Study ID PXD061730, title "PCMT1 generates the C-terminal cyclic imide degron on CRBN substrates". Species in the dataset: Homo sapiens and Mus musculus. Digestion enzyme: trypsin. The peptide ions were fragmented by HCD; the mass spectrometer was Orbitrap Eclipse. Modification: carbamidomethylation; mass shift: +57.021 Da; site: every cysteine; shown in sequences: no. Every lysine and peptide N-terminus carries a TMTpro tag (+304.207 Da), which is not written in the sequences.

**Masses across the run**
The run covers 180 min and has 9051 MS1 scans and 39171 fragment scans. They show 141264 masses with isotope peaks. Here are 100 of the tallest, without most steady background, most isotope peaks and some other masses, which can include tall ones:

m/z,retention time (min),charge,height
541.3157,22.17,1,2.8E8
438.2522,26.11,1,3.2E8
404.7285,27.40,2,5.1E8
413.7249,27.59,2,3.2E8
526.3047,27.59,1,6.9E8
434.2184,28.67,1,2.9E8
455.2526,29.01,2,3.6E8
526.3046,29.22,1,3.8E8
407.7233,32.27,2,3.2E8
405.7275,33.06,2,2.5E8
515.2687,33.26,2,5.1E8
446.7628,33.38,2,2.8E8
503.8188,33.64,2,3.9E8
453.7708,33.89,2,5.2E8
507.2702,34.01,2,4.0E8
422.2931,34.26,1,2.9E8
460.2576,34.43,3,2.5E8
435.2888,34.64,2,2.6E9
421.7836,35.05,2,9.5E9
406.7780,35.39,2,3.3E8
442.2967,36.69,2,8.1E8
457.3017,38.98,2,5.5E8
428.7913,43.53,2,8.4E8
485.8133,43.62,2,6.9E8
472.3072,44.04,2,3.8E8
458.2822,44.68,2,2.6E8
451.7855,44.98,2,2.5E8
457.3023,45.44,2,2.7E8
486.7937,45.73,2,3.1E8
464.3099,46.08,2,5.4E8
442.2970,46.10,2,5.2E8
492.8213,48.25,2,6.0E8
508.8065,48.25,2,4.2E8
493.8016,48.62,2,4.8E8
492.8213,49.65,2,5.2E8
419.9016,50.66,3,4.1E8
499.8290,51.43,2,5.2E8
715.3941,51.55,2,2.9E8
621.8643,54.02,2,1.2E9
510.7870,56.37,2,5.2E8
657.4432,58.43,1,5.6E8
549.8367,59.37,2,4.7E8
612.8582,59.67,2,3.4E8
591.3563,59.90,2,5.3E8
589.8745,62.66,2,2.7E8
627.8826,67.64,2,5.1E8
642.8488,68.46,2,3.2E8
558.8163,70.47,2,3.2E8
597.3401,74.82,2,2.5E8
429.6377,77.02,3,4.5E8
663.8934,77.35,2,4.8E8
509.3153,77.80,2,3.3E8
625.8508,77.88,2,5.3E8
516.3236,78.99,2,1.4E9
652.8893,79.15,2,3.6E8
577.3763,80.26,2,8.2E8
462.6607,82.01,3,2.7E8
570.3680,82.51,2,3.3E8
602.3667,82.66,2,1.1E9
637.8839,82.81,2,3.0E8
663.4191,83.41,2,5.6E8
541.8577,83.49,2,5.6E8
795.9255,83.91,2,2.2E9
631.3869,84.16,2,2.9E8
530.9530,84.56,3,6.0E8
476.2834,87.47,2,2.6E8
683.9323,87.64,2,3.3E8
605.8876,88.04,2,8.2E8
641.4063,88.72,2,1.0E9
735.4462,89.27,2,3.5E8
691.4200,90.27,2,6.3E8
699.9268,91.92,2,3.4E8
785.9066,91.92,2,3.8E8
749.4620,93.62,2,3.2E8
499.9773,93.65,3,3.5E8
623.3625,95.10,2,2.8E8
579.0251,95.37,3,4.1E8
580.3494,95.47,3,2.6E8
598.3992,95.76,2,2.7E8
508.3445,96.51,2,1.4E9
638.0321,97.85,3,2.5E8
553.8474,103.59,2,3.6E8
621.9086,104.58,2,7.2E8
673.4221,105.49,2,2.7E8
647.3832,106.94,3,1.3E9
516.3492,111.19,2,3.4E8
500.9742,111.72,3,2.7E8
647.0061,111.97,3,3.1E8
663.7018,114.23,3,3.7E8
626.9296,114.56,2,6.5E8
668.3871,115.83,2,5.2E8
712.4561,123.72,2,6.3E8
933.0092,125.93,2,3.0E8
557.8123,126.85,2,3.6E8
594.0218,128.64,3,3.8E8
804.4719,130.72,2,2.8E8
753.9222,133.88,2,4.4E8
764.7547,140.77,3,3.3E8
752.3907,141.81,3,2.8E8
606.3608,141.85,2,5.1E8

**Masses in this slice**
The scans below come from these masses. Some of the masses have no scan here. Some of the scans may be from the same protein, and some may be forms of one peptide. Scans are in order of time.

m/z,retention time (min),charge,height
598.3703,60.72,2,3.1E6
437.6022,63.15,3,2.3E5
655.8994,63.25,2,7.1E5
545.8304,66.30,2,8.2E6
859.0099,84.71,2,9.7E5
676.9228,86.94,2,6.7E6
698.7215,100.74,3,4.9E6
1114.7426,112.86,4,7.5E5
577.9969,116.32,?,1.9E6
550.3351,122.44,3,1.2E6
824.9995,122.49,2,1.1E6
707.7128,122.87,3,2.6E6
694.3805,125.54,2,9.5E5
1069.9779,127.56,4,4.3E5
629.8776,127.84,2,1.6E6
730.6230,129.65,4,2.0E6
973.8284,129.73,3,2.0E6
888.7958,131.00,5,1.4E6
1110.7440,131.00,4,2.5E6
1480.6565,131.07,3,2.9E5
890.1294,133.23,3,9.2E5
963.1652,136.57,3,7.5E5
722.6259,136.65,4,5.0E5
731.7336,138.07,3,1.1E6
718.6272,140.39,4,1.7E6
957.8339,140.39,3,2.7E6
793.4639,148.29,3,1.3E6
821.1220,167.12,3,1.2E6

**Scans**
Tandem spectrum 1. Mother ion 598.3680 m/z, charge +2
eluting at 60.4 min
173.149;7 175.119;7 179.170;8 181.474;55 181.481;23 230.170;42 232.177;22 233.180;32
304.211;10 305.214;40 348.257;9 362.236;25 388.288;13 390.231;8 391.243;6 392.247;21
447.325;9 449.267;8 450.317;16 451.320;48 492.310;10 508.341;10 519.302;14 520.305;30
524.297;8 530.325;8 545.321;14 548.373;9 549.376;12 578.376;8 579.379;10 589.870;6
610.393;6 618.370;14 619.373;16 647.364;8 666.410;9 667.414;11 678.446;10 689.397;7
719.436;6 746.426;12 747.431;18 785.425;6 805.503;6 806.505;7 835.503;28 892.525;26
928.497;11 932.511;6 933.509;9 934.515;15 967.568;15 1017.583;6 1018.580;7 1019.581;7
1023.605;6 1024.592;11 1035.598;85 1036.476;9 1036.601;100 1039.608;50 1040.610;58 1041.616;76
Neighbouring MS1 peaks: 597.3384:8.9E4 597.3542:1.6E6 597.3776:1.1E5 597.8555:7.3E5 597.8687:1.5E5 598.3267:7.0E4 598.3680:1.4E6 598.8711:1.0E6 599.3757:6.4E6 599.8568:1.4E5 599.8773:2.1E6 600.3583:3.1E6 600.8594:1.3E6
Leading candidate: GPAGTGK [85%]
Fragment ions:
m/z 305.214: intact tag
m/z 362.236: b(1)
m/z 451.320: y(1)
m/z 508.341: y(2)
m/z 530.325: b(3)
m/z 666.410: y(4)
m/z 719.436: y(5)-H2O

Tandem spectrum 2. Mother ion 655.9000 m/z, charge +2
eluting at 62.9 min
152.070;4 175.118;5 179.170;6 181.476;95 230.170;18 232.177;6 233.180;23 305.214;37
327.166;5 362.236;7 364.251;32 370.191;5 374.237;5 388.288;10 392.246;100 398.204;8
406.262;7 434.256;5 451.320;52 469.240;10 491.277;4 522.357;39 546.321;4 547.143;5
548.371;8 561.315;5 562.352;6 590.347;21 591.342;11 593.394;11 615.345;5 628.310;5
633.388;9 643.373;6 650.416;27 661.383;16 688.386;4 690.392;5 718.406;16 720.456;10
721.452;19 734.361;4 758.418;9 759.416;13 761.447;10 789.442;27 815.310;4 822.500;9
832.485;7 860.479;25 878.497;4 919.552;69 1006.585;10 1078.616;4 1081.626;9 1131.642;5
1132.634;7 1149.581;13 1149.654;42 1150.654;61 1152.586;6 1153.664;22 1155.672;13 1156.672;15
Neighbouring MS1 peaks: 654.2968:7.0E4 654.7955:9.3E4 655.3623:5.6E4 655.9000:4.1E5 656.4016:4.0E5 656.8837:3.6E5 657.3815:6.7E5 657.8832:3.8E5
Leading candidate: SPTAGAAK [99%]
Fragment ions:
m/z 305.214: intact tag
m/z 327.166: PTAG internal
m/z 364.251: a(1)
m/z 392.246: b(1)
m/z 398.204: PTAGA internal
m/z 451.320: y(1)
m/z 469.240: PTAGAA internal
m/z 522.357: y(2)
m/z 562.352: a(3)
m/z 590.347: b(3)
m/z 593.394: y(3)
m/z 633.388: y(4)-NH3
m/z 643.373: b(4)-H2O
m/z 650.416: y(4)
m/z 661.383: b(4)
m/z 718.406: b(5)
m/z 721.452: y(5)
m/z 761.447: a(6)
m/z 789.442: b(6)
m/z 822.500: y(6)
m/z 832.485: a(7)
m/z 860.479: b(7)
m/z 919.552: y(7)

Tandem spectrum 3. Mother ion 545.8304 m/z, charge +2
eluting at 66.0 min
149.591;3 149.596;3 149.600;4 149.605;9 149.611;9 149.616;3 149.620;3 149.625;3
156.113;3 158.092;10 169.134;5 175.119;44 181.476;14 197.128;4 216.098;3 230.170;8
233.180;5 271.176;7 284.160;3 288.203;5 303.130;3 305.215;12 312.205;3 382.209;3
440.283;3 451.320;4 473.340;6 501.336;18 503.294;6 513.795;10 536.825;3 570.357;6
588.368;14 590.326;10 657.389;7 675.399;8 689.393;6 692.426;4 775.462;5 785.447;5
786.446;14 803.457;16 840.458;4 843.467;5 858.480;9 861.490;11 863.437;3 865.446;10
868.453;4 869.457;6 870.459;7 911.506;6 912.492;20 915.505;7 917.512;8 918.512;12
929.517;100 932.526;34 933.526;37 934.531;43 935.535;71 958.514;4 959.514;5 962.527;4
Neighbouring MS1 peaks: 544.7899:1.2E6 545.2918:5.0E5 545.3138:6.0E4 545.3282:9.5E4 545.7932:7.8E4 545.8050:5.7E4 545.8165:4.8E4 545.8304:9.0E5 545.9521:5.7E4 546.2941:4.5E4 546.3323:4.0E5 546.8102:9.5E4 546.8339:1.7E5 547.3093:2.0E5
Leading candidate: PVSSQLR [99%]
Fragment ions:
m/z 158.092: y(1)-NH3
m/z 175.119: y(1)
m/z 271.176: y(2)-NH3
m/z 288.203: y(2)
m/z 303.130: SSQ internal
m/z 305.215: intact tag
m/z 473.340: a(2)
m/z 501.336: b(2)
m/z 503.294: y(4)
m/z 536.825: prec-H2O(2+)
m/z 570.357: b(3)-H2O
m/z 588.368: b(3)
m/z 590.326: y(5)
m/z 657.389: b(4)-H2O
m/z 675.399: b(4)
m/z 689.393: y(6)
m/z 775.462: a(5)
m/z 785.447: b(5)-H2O
m/z 803.457: b(5)

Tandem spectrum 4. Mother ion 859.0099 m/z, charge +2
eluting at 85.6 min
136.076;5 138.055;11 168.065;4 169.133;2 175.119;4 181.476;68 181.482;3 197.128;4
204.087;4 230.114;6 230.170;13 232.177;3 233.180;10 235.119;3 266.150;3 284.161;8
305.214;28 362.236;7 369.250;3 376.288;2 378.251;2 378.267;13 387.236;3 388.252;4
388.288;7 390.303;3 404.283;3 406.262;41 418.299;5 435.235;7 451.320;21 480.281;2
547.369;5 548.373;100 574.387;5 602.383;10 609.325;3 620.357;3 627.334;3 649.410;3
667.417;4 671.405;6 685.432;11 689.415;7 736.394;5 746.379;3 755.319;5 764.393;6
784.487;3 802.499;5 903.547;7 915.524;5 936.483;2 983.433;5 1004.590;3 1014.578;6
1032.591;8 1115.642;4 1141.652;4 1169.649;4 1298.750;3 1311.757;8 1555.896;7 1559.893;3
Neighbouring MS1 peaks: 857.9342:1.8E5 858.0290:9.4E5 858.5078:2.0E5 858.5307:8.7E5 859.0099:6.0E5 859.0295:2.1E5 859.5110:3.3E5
Leading candidate: TPVSITEHPK [99%]
Fragment ions:
m/z 169.133: PV-CO internal
m/z 197.128: PV internal
m/z 235.119: HP internal
m/z 266.150: PVS-H2O internal
m/z 284.161: PVS internal
m/z 305.214: intact tag
m/z 378.267: a(1)
m/z 406.262: b(1)
m/z 451.320: y(1)
m/z 548.373: y(2)
m/z 574.387: a(3)
m/z 602.383: b(3)
m/z 627.334: PVSITE internal
m/z 667.417: y(3)-H2O
m/z 671.405: b(4)-H2O
m/z 685.432: y(3)
m/z 689.415: b(4)
m/z 784.487: b(5)-H2O
m/z 802.499: b(5)
m/z 903.547: b(6)
m/z 915.524: y(5)
m/z 1004.590: a(7)
m/z 1014.578: b(7)-H2O
m/z 1032.591: b(7)
m/z 1115.642: y(7)
m/z 1141.652: a(8)
m/z 1169.649: b(8)
m/z 1311.757: y(9)

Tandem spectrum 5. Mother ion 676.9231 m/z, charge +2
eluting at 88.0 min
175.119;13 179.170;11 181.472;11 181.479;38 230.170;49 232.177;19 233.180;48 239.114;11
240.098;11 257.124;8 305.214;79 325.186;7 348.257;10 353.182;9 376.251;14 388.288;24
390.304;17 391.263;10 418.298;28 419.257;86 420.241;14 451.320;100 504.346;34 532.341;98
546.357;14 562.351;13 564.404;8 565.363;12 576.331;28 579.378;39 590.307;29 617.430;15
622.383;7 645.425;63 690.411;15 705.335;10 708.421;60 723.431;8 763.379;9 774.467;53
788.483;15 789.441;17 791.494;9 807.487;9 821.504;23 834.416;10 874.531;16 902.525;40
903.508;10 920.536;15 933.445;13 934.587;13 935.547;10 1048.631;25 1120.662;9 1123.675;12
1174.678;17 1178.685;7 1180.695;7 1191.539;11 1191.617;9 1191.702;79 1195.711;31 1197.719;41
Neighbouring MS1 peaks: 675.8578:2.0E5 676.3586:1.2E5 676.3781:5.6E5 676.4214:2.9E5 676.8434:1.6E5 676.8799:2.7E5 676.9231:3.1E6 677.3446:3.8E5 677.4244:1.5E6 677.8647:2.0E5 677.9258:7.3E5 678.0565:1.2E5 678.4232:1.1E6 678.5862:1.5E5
Leading candidate: NILEAGK [80%] or NLLEAGK [15%]
The sequence fits with Ile and with Leu.
Fragment ions, assuming the first:
m/z 305.214: intact tag
m/z 391.263: a(1)
m/z 419.257: b(1)
m/z 451.320: y(1)
m/z 504.346: a(2)
m/z 532.341: b(2)
m/z 562.351: y(3)-NH3
m/z 579.378: y(3)
m/z 617.430: a(3)
m/z 645.425: b(3)
m/z 690.411: y(4)-H2O
m/z 708.421: y(4)
m/z 774.467: b(4)
m/z 821.504: y(5)
m/z 874.531: a(6)
m/z 902.525: b(6)
m/z 934.587: y(6)
Probably mixed in: DLDDALACR (2+), giving y(1) 175.119, y(5) 590.307, y(6) 705.335, b(4) 763.379, b(5) 834.416, y(8) 933.445

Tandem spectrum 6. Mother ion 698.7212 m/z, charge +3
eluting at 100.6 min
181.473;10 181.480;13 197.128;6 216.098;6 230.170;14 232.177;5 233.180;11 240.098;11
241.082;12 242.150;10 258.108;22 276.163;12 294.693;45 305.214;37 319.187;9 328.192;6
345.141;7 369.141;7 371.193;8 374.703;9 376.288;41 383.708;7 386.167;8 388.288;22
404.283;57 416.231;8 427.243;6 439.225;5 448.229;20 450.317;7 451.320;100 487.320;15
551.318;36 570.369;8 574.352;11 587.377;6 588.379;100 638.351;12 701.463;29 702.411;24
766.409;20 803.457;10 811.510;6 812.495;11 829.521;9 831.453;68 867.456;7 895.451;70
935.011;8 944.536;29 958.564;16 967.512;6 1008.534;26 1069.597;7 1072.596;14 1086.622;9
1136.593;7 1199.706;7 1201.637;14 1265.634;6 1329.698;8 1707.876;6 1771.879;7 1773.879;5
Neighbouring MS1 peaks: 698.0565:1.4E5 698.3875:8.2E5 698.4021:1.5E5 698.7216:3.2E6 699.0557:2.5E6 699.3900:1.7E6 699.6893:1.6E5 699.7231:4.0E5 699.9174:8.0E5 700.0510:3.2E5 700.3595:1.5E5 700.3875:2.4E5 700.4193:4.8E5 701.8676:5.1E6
Leading candidate: VM(ox)SQEIQEQLHK [99%]
Fragment ions:
m/z 216.098: SQ internal
m/z 240.098: QE-H2O internal
m/z 242.150: IQ internal
m/z 258.108: QE internal
m/z 294.693: y(2)(2+)
m/z 305.214: intact tag
m/z 345.141: SQE internal
m/z 371.193: QEI internal
m/z 376.288: a(1)
m/z 386.167: QEQ internal
m/z 404.283: b(1)
m/z 451.320: y(1)
m/z 487.320: b(2)-CH4SO
m/z 551.318: b(2)
m/z 570.369: y(2)-H2O
m/z 574.352: b(3)-CH4SO
m/z 588.379: y(2)
m/z 638.351: b(3)
m/z 701.463: y(3)
m/z 702.411: b(4)-CH4SO
m/z 766.409: b(4)
m/z 811.510: y(4)-H2O
m/z 812.495: y(4)-NH3
m/z 829.521: y(4)
m/z 831.453: b(5)-CH4SO
m/z 867.456: a(5)
m/z 895.451: b(5)
m/z 944.536: b(6)-CH4SO
m/z 958.564: y(5)
m/z 1008.534: b(6)
m/z 1069.597: y(6)-NH3
m/z 1072.596: b(7)-CH4SO
m/z 1086.622: y(6)
m/z 1136.593: b(7)
m/z 1199.706: y(7)
m/z 1201.637: b(8)-CH4SO
m/z 1265.634: b(8)
m/z 1329.698: b(9)-CH4SO

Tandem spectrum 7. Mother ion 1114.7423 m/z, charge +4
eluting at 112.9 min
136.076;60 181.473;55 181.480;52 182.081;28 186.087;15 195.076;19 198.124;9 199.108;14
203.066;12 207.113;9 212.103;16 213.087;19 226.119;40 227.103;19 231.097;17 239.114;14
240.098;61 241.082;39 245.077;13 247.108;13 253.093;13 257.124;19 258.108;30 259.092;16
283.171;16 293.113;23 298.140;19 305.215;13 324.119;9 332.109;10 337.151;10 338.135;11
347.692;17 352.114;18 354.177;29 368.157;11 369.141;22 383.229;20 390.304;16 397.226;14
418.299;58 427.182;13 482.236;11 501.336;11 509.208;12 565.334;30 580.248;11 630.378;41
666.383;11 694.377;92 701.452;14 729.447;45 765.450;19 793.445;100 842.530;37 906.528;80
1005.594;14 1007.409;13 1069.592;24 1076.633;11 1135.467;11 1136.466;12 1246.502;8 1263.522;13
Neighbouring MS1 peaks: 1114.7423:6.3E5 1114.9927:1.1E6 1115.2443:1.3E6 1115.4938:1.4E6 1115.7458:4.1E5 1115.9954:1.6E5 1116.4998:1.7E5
Leading candidate: LM(ox)EVLYASDEQEGQTEEPEAEEQAHDQQPQQQEEY [60%]
Fragment ions:
m/z 136.076: imm(Y)
m/z 182.081: y(1)
m/z 293.113: y(2)-H2O
m/z 298.140: PEA internal
m/z 305.215: intact tag
m/z 332.109: SDE internal
m/z 354.177: QQP internal
m/z 390.304: a(1)
m/z 418.299: b(1)
m/z 427.182: EPEA internal
m/z 482.236: QQPQ internal
m/z 501.336: b(2)-CH4SO
m/z 509.208: HDQQ internal
m/z 565.334: b(2)
m/z 630.378: b(3)-CH4SO
m/z 666.383: a(3)
m/z 694.377: b(3)
m/z 729.447: b(4)-CH4SO
m/z 765.450: a(4)
m/z 793.445: b(4)
m/z 842.530: b(5)-CH4SO
m/z 906.528: b(5)
m/z 1005.594: b(6)-CH4SO
m/z 1069.592: b(6)
m/z 1076.633: b(7)-CH4SO
m/z 1263.522: y(21)-NH3(2+)

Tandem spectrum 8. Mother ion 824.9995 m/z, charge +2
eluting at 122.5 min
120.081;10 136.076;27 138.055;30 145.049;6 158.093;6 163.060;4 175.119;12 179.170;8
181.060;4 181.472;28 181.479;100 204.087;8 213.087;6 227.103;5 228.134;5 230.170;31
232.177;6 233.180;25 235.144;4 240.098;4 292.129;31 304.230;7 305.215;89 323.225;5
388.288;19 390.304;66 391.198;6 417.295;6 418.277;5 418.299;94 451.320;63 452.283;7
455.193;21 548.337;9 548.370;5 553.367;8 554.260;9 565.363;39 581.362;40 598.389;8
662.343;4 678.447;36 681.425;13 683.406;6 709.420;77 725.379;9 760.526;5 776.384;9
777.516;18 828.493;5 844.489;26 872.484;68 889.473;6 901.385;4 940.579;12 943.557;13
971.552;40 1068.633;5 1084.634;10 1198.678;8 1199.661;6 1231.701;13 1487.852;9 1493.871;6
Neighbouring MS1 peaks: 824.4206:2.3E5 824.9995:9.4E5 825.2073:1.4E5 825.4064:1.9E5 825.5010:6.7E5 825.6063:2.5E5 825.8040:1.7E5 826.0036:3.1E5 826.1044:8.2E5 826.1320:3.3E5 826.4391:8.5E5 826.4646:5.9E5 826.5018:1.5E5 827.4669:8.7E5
Leading candidate: IYQYVINK [99%]
Fragment ions:
m/z 136.076: imm(Y)
m/z 228.134: IN internal
m/z 292.129: YQ internal
m/z 305.215: intact tag
m/z 390.304: a(1)
m/z 391.198: QYV internal
m/z 418.299: b(1)
m/z 451.320: y(1)
m/z 455.193: YQY internal
m/z 548.337: y(2)-NH3
m/z 553.367: a(2)
m/z 554.260: YQYV internal
m/z 565.363: y(2)
m/z 581.362: b(2)
m/z 678.447: y(3)
m/z 681.425: a(3)
m/z 709.420: b(3)
m/z 777.516: y(4)
m/z 844.489: a(4)
m/z 872.484: b(4)
m/z 940.579: y(5)
m/z 943.557: a(5)
m/z 971.552: b(5)
m/z 1068.633: y(6)
m/z 1084.634: b(6)
m/z 1198.678: b(7)
m/z 1231.701: y(7)

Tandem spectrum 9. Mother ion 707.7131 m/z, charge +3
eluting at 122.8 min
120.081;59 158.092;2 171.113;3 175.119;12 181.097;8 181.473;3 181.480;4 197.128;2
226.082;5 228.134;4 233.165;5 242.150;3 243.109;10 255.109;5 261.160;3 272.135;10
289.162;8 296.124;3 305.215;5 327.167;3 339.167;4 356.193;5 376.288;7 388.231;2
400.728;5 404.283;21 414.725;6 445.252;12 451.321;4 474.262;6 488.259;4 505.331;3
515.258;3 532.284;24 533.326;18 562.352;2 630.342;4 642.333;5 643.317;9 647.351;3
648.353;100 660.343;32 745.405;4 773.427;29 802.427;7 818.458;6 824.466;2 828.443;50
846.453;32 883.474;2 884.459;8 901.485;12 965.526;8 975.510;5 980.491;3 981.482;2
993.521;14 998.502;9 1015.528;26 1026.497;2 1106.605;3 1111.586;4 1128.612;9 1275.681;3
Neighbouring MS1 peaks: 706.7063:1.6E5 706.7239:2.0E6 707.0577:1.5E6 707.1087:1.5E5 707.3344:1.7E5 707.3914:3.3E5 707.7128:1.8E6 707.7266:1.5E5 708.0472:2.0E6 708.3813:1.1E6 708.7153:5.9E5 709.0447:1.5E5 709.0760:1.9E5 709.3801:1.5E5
Leading candidate: VEDPTFLNQLQSGVNR [99%]
Fragment ions:
m/z 120.081: imm(F)
m/z 158.092: y(1)-NH3
m/z 175.119: y(1)
m/z 228.134: LN internal
m/z 233.165: FL-CO internal
m/z 242.150: QL internal
m/z 243.109: NQ internal
m/z 261.160: FL internal
m/z 272.135: y(2)-NH3
m/z 289.162: y(2)
m/z 305.215: intact tag
m/z 356.193: LNQ internal
m/z 376.288: a(1)
m/z 388.231: y(3)
m/z 404.283: b(1)
m/z 445.252: y(4)
m/z 505.331: a(2)
m/z 515.258: y(5)-NH3
m/z 532.284: y(5)
m/z 533.326: b(2)
m/z 630.342: b(3)-H2O
m/z 642.333: y(6)-H2O
m/z 643.317: y(6)-NH3
m/z 648.353: b(3)
m/z 660.343: y(6)
m/z 745.405: b(4)
m/z 773.427: y(7)
m/z 818.458: a(5)
m/z 828.443: b(5)-H2O
m/z 846.453: b(5)
m/z 883.474: y(8)-H2O
m/z 884.459: y(8)-NH3
m/z 901.485: y(8)
m/z 965.526: a(6)
m/z 975.510: b(6)-H2O
m/z 993.521: b(6)
m/z 998.502: y(9)-NH3
m/z 1015.528: y(9)
m/z 1106.605: b(7)
m/z 1111.586: y(10)-NH3
m/z 1128.612: y(10)
m/z 1275.681: y(11)

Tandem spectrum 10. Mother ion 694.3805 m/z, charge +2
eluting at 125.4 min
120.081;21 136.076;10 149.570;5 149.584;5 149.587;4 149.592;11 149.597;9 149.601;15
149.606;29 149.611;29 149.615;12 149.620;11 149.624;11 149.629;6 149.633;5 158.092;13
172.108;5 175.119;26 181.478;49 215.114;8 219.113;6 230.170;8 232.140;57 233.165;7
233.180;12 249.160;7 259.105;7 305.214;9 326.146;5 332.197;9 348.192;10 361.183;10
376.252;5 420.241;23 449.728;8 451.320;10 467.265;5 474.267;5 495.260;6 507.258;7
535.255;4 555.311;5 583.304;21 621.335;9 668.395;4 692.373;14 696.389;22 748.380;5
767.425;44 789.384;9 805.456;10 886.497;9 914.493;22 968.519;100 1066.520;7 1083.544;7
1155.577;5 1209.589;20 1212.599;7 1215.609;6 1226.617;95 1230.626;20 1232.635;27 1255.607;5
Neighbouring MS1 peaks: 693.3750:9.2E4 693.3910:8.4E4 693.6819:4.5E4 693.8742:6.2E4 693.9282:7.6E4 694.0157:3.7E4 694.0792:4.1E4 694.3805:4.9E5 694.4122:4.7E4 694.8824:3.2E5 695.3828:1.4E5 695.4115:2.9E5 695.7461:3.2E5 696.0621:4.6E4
Leading candidate: DYIAFIEGR [99%]
Fragment ions:
m/z 120.081: imm(F)
m/z 136.076: imm(Y)
m/z 158.092: y(1)-NH3
m/z 175.119: y(1)
m/z 215.114: y(2)-NH3
m/z 219.113: AF internal
m/z 232.140: y(2)
m/z 305.214: intact tag
m/z 332.197: IAF internal
m/z 348.192: YIA internal
m/z 361.183: y(3)
m/z 420.241: b(1)
m/z 474.267: y(4)
m/z 495.260: YIAF internal
m/z 555.311: a(2)
m/z 583.304: b(2)
m/z 621.335: y(5)
m/z 668.395: a(3)
m/z 692.373: y(6)
m/z 696.389: b(3)
m/z 767.425: b(4)
m/z 805.456: y(7)
m/z 886.497: a(5)
m/z 914.493: b(5)
m/z 968.519: y(8)

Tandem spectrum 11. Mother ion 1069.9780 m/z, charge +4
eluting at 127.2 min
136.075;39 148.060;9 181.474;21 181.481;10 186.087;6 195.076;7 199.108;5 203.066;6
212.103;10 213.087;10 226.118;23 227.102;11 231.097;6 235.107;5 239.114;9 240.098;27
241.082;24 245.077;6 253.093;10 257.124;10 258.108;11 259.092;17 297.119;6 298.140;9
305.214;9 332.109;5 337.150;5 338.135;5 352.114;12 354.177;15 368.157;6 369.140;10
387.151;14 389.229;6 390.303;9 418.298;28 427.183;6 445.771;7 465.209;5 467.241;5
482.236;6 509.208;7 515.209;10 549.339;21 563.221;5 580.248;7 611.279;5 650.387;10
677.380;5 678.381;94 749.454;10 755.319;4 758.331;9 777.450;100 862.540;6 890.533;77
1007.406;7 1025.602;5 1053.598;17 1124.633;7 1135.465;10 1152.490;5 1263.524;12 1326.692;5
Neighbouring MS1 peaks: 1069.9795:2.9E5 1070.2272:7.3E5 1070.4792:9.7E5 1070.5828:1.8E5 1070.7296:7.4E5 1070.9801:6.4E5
Leading candidate: LMEVLYASDEQEGQTEEPEAEEQAHDQQPQQQEE [90%]
Fragment ions:
m/z 136.075: imm(Y)
m/z 148.060: y(1)
m/z 186.087: GQ internal
m/z 199.108: EP-CO internal
m/z 203.066: SD internal
m/z 213.087: TE-H2O internal
m/z 226.118: QP internal
m/z 227.102: EP internal
m/z 231.097: TE internal
m/z 235.107: YA internal
m/z 240.098: EQ-H2O internal
m/z 245.077: DE internal
m/z 253.093: HD internal
m/z 257.124: QQ internal
m/z 258.108: EQ internal
m/z 259.092: y(2)-H2O
m/z 298.140: PEA internal
m/z 305.214: intact tag
m/z 332.109: SDE internal
m/z 354.177: QQP internal
m/z 387.151: y(3)-H2O
m/z 390.303: a(1)
m/z 418.298: b(1)
m/z 427.183: EPEA internal
m/z 482.236: QQPQ internal
m/z 509.208: HDQQ internal
m/z 515.209: y(4)-H2O
m/z 549.339: b(2)
m/z 611.279: PQQQE internal
m/z 650.387: a(3)
m/z 678.381: b(3)
m/z 749.454: a(4)
m/z 758.331: y(6)
m/z 777.450: b(4)
m/z 862.540: a(5)
m/z 890.533: b(5)
m/z 1025.602: a(6)
m/z 1053.598: b(6)
m/z 1124.633: b(7)
m/z 1326.692: b(9)

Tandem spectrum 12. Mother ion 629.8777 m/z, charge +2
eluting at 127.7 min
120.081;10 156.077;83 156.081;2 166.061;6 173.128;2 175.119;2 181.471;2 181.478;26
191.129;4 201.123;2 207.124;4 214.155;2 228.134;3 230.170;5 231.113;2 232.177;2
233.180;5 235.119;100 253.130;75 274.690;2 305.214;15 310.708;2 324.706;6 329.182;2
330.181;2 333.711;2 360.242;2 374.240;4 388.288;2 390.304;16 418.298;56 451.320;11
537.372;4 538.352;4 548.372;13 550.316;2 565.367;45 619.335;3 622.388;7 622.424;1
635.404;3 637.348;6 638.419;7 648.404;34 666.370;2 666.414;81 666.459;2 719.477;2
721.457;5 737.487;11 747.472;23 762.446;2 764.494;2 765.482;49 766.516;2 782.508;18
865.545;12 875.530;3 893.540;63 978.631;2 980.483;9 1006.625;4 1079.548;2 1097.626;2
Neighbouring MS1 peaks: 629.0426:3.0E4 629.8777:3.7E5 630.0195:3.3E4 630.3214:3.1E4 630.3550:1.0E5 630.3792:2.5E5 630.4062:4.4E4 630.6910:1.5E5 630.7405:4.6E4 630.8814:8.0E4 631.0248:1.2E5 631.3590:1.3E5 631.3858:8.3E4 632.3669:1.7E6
Leading candidate: LFTVQIPH [99%]
Fragment ions:
m/z 120.081: imm(F)
m/z 156.077: y(1)
m/z 173.128: TV-CO internal
m/z 201.123: TV internal
m/z 228.134: VQ internal
m/z 235.119: y(2)-H2O
m/z 253.130: y(2)
m/z 305.214: intact tag
m/z 329.182: TVQ internal
m/z 390.304: a(1)
m/z 418.298: b(1)
m/z 537.372: a(2)
m/z 565.367: b(2)
m/z 638.419: a(3)
m/z 648.404: b(3)-H2O
m/z 666.414: b(3)
m/z 737.487: a(4)
m/z 747.472: b(4)-H2O
m/z 765.482: b(4)
m/z 865.545: a(5)
m/z 875.530: b(5)-H2O
m/z 893.540: b(5)
m/z 978.631: a(6)
m/z 1006.625: b(6)

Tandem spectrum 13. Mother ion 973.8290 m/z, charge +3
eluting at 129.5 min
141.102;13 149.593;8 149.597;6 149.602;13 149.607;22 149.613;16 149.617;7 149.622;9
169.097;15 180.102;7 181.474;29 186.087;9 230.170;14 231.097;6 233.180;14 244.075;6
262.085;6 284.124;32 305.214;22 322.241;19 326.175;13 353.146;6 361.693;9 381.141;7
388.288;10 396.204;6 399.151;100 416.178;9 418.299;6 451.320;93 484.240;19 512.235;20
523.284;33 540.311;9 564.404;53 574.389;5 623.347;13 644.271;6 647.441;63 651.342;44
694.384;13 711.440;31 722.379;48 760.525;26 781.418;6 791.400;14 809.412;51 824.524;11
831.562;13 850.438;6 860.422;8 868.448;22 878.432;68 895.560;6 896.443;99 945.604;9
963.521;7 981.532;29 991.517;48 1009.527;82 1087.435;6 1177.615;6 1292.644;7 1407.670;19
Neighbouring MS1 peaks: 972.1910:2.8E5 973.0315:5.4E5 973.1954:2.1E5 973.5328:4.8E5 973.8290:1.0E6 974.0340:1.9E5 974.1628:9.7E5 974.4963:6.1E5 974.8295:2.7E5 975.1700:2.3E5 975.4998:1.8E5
Leading candidate: W(diox)QASSLPADDLCTENAIM(ox)LK [90%]
Fragment ions:
m/z 141.102: PA-CO internal
m/z 169.097: PA internal
m/z 186.087: NA internal
m/z 231.097: TE internal
m/z 244.075: CT-H2O internal
m/z 262.085: CT internal
m/z 284.124: PAD internal
m/z 305.214: intact tag
m/z 399.151: PADD internal
m/z 416.178: TENA internal
m/z 451.320: y(1)
m/z 512.235: PADDL internal
m/z 523.284: b(1)
m/z 564.404: y(2)
m/z 623.347: a(2)
m/z 647.441: y(3)-CH4SO
m/z 651.342: b(2)
m/z 694.384: a(3)
m/z 711.440: y(3)
m/z 722.379: b(3)
m/z 760.525: y(4)-CH4SO
m/z 781.418: a(4)
m/z 791.400: b(4)-H2O
m/z 809.412: b(4)
m/z 824.524: y(4)
m/z 831.562: y(5)-CH4SO
m/z 868.448: a(5)
m/z 878.432: b(5)-H2O
m/z 895.560: y(5)
m/z 896.443: b(5)
m/z 945.604: y(6)-CH4SO
m/z 981.532: a(6)
m/z 991.517: b(6)-H2O
m/z 1009.527: b(6)
m/z 1177.615: b(8)
m/z 1292.644: b(9)
m/z 1407.670: b(10)

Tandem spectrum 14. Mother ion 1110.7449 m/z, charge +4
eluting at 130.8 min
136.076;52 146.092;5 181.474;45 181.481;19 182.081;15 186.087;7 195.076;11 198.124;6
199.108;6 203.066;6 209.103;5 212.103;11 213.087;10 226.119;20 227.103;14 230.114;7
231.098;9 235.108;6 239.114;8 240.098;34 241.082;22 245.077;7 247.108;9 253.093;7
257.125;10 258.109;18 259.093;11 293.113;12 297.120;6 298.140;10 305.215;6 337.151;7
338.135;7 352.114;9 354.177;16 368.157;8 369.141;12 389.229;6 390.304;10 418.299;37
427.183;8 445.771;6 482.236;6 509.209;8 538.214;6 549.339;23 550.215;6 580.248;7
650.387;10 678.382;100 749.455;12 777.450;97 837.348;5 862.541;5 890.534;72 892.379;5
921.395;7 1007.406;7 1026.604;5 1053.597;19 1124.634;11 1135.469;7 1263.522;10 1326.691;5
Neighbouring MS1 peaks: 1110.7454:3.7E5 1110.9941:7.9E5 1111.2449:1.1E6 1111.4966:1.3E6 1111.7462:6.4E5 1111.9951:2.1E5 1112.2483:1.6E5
Relative to scan 11, the neutral mass is about 163.07 Da heavier. The peaks in common include scan 11's b(1), b(2), b(3), b(4), b(5), b(6), b(7) and b(9). Shifted by that mass: scan 11's y(6) to 921.395 (y(7) here).
Leading candidate: LMEVLYASDEQEGQTEEPEAEEQAHDQQPQQQEEY [90%]
Fragment ions:
m/z 136.076: imm(Y)
m/z 182.081: y(1)
m/z 186.087: GQ internal
m/z 198.124: QP-CO internal
m/z 199.108: EP-CO internal
m/z 203.066: SD internal
m/z 209.103: AH internal
m/z 212.103: QT-H2O internal
m/z 213.087: TE-H2O internal
m/z 226.119: QP internal
m/z 227.103: EP internal
m/z 230.114: QT internal
m/z 231.098: TE internal
m/z 235.108: YA internal
m/z 240.098: EQ-H2O internal
m/z 241.082: EE-H2O internal
m/z 245.077: DE internal
m/z 253.093: HD internal
m/z 257.125: QQ internal
m/z 258.109: EQ internal
m/z 259.093: EE internal
m/z 293.113: y(2)-H2O
m/z 298.140: PEA internal
m/z 305.215: intact tag
m/z 354.177: QQP internal
m/z 390.304: a(1)
m/z 418.299: b(1)
m/z 427.183: EPEA internal
m/z 482.236: QQPQ internal
m/z 509.209: HDQQ internal
m/z 549.339: b(2)
m/z 550.215: y(4)-H2O
m/z 650.387: a(3)
m/z 678.382: b(3)
m/z 749.455: a(4)
m/z 777.450: b(4)
m/z 862.541: a(5)
m/z 890.534: b(5)
m/z 921.395: y(7)
m/z 1053.597: b(6)
m/z 1124.634: b(7)
m/z 1263.522: y(21)-NH3(2+)
m/z 1326.691: b(9)

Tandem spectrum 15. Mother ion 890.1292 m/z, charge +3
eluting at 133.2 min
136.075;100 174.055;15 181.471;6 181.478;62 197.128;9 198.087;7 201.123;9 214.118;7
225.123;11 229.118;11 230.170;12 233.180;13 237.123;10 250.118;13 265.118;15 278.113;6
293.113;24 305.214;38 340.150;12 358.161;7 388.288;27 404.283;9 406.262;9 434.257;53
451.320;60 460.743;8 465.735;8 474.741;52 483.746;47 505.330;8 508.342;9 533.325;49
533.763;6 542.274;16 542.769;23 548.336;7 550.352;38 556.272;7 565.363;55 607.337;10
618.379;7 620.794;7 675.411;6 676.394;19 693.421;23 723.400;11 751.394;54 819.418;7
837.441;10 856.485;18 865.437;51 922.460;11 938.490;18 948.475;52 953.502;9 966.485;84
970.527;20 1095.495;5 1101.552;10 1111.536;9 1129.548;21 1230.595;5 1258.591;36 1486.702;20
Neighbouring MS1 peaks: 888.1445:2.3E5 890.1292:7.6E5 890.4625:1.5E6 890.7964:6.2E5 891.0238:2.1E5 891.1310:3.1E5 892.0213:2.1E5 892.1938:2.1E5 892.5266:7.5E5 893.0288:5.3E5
Leading candidate: EVW(diox)NTYELDLVNYQNK [90%]
Fragment ions:
m/z 136.075: imm(Y)
m/z 201.123: LD-CO internal
m/z 214.118: VN internal
m/z 229.118: LD internal
m/z 237.123: TY-CO internal
m/z 250.118: NY-CO internal
m/z 265.118: TY internal
m/z 278.113: NY internal
m/z 293.113: YE internal
m/z 305.214: intact tag
m/z 340.150: ELD-H2O internal
m/z 358.161: ELD internal
m/z 406.262: a(1)
m/z 434.257: b(1)
m/z 451.320: y(1)
m/z 505.330: a(2)
m/z 533.325: b(2)
m/z 548.336: y(2)-NH3
m/z 565.363: y(2)
m/z 675.411: y(3)-H2O
m/z 676.394: y(3)-NH3
m/z 693.421: y(3)
m/z 723.400: a(3)
m/z 751.394: b(3)
m/z 837.441: a(4)
m/z 856.485: y(4)
m/z 865.437: b(4)
m/z 938.490: a(5)
m/z 948.475: b(5)-H2O
m/z 953.502: y(5)-NH3
m/z 966.485: b(5)
m/z 970.527: y(5)
m/z 1101.552: a(6)
m/z 1111.536: b(6)-H2O
m/z 1129.548: b(6)
m/z 1230.595: a(7)
m/z 1258.591: b(7)
m/z 1486.702: b(9)

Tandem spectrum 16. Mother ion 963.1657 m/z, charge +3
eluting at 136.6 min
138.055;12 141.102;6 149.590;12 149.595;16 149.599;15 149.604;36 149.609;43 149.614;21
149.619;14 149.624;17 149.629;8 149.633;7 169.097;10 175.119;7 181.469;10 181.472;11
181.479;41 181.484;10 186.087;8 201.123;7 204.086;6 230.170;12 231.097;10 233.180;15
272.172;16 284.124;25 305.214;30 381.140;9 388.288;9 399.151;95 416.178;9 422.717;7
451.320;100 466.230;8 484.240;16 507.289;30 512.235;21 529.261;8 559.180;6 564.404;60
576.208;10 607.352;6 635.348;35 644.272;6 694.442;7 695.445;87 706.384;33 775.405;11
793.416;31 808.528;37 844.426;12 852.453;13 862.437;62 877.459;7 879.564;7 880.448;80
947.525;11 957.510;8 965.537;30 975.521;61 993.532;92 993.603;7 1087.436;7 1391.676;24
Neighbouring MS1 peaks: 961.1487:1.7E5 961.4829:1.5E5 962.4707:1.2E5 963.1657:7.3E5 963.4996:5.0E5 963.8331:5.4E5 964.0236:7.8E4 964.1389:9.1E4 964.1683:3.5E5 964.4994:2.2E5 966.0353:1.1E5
Leading candidate: W(ox)QASSLPADDLCTENAIMLK [90%]
Fragment ions:
m/z 141.102: PA-CO internal
m/z 169.097: PA internal
m/z 186.087: NA internal
m/z 201.123: SL internal
m/z 231.097: TE internal
m/z 284.124: PAD internal
m/z 305.214: intact tag
m/z 399.151: PADD internal
m/z 416.178: TENA internal
m/z 451.320: y(1)
m/z 507.289: b(1)
m/z 512.235: PADDL internal
m/z 564.404: y(2)
m/z 607.352: a(2)
m/z 635.348: b(2)
m/z 695.445: y(3)
m/z 706.384: b(3)
m/z 775.405: b(4)-H2O
m/z 793.416: b(4)
m/z 808.528: y(4)
m/z 852.453: a(5)
m/z 862.437: b(5)-H2O
m/z 879.564: y(5)
m/z 880.448: b(5)
m/z 965.537: a(6)
m/z 975.521: b(6)-H2O
m/z 993.532: b(6)
m/z 993.603: y(6)
m/z 1391.676: b(10)

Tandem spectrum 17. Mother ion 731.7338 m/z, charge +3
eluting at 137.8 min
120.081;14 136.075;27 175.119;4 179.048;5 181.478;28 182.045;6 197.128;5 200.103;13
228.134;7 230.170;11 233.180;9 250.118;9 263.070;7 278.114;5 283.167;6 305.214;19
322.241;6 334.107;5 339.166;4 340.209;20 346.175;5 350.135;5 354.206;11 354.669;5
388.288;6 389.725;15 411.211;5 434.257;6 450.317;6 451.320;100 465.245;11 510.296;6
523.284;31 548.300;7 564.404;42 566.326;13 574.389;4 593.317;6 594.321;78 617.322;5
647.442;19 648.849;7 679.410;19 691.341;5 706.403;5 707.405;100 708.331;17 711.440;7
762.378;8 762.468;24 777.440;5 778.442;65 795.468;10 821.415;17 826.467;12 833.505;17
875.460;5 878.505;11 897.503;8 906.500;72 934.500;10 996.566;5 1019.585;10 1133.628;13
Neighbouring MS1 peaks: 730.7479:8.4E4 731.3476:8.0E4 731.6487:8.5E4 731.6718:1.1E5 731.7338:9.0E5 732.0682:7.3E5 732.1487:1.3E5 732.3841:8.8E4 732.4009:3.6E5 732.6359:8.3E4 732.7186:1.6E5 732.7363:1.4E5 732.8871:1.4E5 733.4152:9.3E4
Leading candidate: W(diox)AIAQLNYADM(ox)LK [90%]
Fragment ions:
m/z 136.075: imm(Y)
m/z 200.103: AQ internal
m/z 228.134: LN internal
m/z 250.118: NY-CO internal
m/z 263.070: DM(ox) internal
m/z 278.114: NY internal
m/z 305.214: intact tag
m/z 334.107: ADM(ox) internal
m/z 350.135: YAD internal
m/z 451.320: y(1)
m/z 523.284: b(1)
m/z 564.404: y(2)
m/z 566.326: a(2)
m/z 594.321: b(2)
m/z 647.442: y(3)-CH4SO
m/z 679.410: a(3)
m/z 707.405: b(3)
m/z 711.440: y(3)
m/z 762.468: y(4)-CH4SO
m/z 778.442: b(4)
m/z 826.467: y(4)
m/z 833.505: y(5)-CH4SO
m/z 878.505: a(5)
m/z 897.503: y(5)
m/z 906.500: b(5)
m/z 996.566: y(6)-CH4SO
m/z 1019.585: b(6)
m/z 1133.628: b(7)

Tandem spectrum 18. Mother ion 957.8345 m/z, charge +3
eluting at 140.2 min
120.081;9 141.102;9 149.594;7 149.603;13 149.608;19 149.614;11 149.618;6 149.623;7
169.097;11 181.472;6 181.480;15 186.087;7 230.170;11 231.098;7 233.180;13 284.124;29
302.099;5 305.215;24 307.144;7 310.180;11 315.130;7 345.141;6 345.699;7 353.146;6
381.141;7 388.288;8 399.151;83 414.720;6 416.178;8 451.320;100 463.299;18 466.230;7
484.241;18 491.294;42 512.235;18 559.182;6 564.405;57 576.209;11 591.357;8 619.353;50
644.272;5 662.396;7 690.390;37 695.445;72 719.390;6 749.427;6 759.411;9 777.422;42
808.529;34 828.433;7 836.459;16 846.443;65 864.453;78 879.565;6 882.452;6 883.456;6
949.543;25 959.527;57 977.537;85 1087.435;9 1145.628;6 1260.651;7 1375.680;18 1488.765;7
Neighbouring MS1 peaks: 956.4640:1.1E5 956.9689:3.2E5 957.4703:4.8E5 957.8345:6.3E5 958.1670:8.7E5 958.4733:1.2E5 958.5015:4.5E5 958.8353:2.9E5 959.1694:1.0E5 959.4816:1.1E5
Relative to scan 16, the neutral mass is about 15.99 Da lighter. Recurring here: scan 16's y(1), y(2), y(3), y(4) and y(5). Shifted by that mass: scan 16's b(1) to 491.294, b(2) to 619.353, b(3) to 690.390, b(4) to 777.422, b(5) to 864.453.
Leading candidate: WQASSLPADDLCTENAIMLK [99%]
Fragment ions:
m/z 141.102: PA-CO internal
m/z 169.097: PA internal
m/z 186.087: NA internal
m/z 231.098: TE internal
m/z 284.124: PAD internal
m/z 302.099: ADD internal
m/z 305.215: intact tag
m/z 315.130: ENA internal
m/z 345.141: TEN internal
m/z 399.151: PADD internal
m/z 416.178: TENA internal
m/z 451.320: y(1)
m/z 463.299: a(1)
m/z 491.294: b(1)
m/z 512.235: PADDL internal
m/z 564.405: y(2)
m/z 591.357: a(2)
m/z 619.353: b(2)
m/z 662.396: a(3)
m/z 690.390: b(3)
m/z 695.445: y(3)
m/z 749.427: a(4)
m/z 759.411: b(4)-H2O
m/z 777.422: b(4)
m/z 808.529: y(4)
m/z 836.459: a(5)
m/z 846.443: b(5)-H2O
m/z 864.453: b(5)
m/z 879.565: y(5)
m/z 949.543: a(6)
m/z 959.527: b(6)-H2O
m/z 977.537: b(6)
m/z 1145.628: b(8)
m/z 1260.651: b(9)
m/z 1375.680: b(10)
m/z 1488.765: b(11)

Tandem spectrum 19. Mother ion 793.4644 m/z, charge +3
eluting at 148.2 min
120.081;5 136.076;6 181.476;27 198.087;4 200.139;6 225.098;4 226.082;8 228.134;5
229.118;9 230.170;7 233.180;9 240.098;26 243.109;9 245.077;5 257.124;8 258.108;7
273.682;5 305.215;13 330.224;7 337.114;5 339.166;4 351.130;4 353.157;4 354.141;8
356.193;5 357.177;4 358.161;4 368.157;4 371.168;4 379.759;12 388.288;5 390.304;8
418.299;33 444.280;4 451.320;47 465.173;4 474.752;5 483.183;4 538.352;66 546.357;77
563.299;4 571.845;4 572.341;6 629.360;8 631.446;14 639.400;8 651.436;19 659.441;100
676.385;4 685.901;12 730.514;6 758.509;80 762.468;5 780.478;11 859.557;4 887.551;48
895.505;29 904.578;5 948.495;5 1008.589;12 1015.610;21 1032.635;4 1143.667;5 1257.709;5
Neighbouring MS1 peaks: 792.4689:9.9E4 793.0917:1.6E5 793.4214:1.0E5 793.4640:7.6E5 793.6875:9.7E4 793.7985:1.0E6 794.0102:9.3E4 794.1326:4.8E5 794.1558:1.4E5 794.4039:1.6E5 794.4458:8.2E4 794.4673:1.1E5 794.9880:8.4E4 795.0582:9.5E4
Leading candidate: LQIVEQQNLIDELSK [99%]
Fragment ions:
m/z 200.139: NL-CO internal
m/z 228.134: NL internal
m/z 229.118: VE internal
m/z 240.098: EQ-H2O internal
m/z 243.109: QN internal
m/z 245.077: DE internal
m/z 257.124: QQ internal
m/z 258.108: EQ internal
m/z 305.215: intact tag
m/z 339.166: VEQ-H2O internal
m/z 356.193: QNL internal
m/z 357.177: VEQ internal
m/z 358.161: IDE internal
m/z 371.168: QQN internal
m/z 390.304: a(1)
m/z 418.299: b(1)
m/z 451.320: y(1)
m/z 538.352: y(2)
m/z 546.357: b(2)
m/z 631.446: a(3)
m/z 651.436: y(3)
m/z 659.441: b(3)
m/z 730.514: a(4)
m/z 758.509: b(4)
m/z 762.468: y(4)-H2O
m/z 780.478: y(4)
m/z 859.557: a(5)
m/z 887.551: b(5)
m/z 895.505: y(5)
m/z 1008.589: y(6)
m/z 1015.610: b(6)
m/z 1143.667: b(7)
m/z 1257.709: b(8)

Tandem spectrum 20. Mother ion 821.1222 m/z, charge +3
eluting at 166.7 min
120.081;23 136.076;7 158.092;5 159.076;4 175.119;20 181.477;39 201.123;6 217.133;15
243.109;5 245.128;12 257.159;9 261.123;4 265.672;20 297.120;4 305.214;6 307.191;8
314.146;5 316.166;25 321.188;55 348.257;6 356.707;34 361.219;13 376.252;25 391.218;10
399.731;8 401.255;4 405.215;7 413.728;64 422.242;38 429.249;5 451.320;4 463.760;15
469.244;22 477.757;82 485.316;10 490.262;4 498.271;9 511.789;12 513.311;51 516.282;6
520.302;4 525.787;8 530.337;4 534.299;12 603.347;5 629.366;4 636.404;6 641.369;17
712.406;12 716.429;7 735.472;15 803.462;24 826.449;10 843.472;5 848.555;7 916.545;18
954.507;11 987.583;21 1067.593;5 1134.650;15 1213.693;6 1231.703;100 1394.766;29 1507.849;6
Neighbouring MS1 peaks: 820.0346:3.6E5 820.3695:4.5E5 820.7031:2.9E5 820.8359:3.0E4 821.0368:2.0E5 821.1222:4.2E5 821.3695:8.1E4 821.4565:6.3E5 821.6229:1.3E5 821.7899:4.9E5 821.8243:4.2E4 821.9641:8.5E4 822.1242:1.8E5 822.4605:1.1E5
Leading candidate: AHQANQLYPFAISLIESVR [99%]
Fragment ions:
m/z 120.081: imm(F)
m/z 136.076: imm(Y)
m/z 158.092: y(1)-NH3
m/z 175.119: y(1)
m/z 201.123: IS internal
m/z 217.133: PF-CO internal
m/z 243.109: NQ internal
m/z 245.128: PF internal
m/z 257.159: b(2)(2+)
m/z 261.123: YP internal
m/z 305.214: intact tag
m/z 314.146: QAN internal
m/z 316.166: PFA internal
m/z 321.188: b(3)(2+)
m/z 348.257: a(1)
m/z 356.707: b(4)(2+)
m/z 361.219: y(3)
m/z 376.252: b(1)
m/z 405.215: b(5)-NH3(2+)
m/z 413.728: b(5)(2+)
m/z 429.249: PFAI internal
m/z 469.244: b(6)-NH3(2+)
m/z 477.757: b(6)(2+)
m/z 485.316: a(2)
m/z 490.262: y(4)
m/z 513.311: b(2)
m/z 516.282: PFAIS internal
m/z 525.787: b(7)-NH3(2+)
m/z 534.299: b(7)(2+)
m/z 603.347: y(5)
m/z 629.366: PFAISL internal
m/z 641.369: b(3)
m/z 712.406: b(4)
m/z 716.429: y(6)
m/z 803.462: y(7)
m/z 826.449: b(5)
m/z 916.545: y(8)
m/z 954.507: b(6)
m/z 987.583: y(9)
m/z 1067.593: b(7)
m/z 1134.650: y(10)
m/z 1213.693: y(11)-H2O
m/z 1231.703: y(11)
m/z 1394.766: y(12)
m/z 1507.849: y(13)

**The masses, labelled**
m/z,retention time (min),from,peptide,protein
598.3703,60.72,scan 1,GPAGTGK,Dync1h1 (or a close relative)
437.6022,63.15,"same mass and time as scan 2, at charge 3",SPTAGAAK,Mapre2
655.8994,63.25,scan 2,SPTAGAAK,Mapre2
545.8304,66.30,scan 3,PVSSQLR,Dync1h1
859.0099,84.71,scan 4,TPVSITEHPK,Dync1h1
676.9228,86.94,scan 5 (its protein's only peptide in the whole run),NILEAGK (I or L uncertain),QSER1 (or a close relative) (rests on one peptide)
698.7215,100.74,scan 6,VM(ox)SQEIQEQLHK,Dync1h1
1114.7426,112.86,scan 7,LM(ox)EVLYASDEQEGQTEEPEAEEQAHDQQPQQQEEY (uncertain),"Mapre2, if the peptide is right"
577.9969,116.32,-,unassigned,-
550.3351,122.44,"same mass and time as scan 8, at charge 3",IYQYVINK,Ctps1
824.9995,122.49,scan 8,IYQYVINK,Ctps1
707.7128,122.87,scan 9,VEDPTFLNQLQSGVNR,Dync1h1
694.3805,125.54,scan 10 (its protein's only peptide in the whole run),DYIAFIEGR,Mboat2 (rests on one peptide)
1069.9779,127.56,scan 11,LMEVLYASDEQEGQTEEPEAEEQAHDQQPQQQEE,Mapre2
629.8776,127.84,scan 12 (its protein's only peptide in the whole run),LFTVQIPH,Preb (rests on one peptide)
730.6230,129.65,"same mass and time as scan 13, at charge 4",W(diox)QASSLPADDLCTENAIM(ox)LK,Dync1h1
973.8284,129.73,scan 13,W(diox)QASSLPADDLCTENAIM(ox)LK,Dync1h1
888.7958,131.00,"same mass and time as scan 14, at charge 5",LMEVLYASDEQEGQTEEPEAEEQAHDQQPQQQEEY,Mapre2
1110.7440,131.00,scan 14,LMEVLYASDEQEGQTEEPEAEEQAHDQQPQQQEEY,Mapre2
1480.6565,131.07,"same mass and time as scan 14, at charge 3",LMEVLYASDEQEGQTEEPEAEEQAHDQQPQQQEEY,Mapre2
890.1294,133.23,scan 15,EVW(diox)NTYELDLVNYQNK,Dync1h1
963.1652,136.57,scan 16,W(ox)QASSLPADDLCTENAIMLK,Dync1h1
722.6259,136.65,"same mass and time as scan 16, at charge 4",W(ox)QASSLPADDLCTENAIMLK,Dync1h1
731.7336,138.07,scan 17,W(diox)AIAQLNYADM(ox)LK,Dync1h1
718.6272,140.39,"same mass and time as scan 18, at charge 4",WQASSLPADDLCTENAIMLK,Dync1h1
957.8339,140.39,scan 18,WQASSLPADDLCTENAIMLK,Dync1h1
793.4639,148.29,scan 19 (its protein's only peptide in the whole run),LQIVEQQNLIDELSK,Jakmip3 (rests on one peptide)
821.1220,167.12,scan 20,AHQANQLYPFAISLIESVR,Dync1h1

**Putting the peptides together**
- Scans 1, 3, 4, 6, 9, 13, 15, 16, 17, 18 and 20: 9 peptides of Cytoplasmic dynein 1 heavy chain 1 (Dync1h1, Q9JHU4). These scans cover residues 128-134, 234-249, 766-784, 1466-1481, 1686-1695, 1904-1910, 3253-3264, 3393-3405 and 3560-3579 of its 4644 residues. 1 of the peptides could also come from a close relative.
- Scans 2, 11 and 14: 3 peptides of Microtubule-associated protein RP/EB family member 2 (Mapre2, Q8R001). These scans cover residues 199-206 and 292-326 of its 326 residues. Scan 7 may belong here too.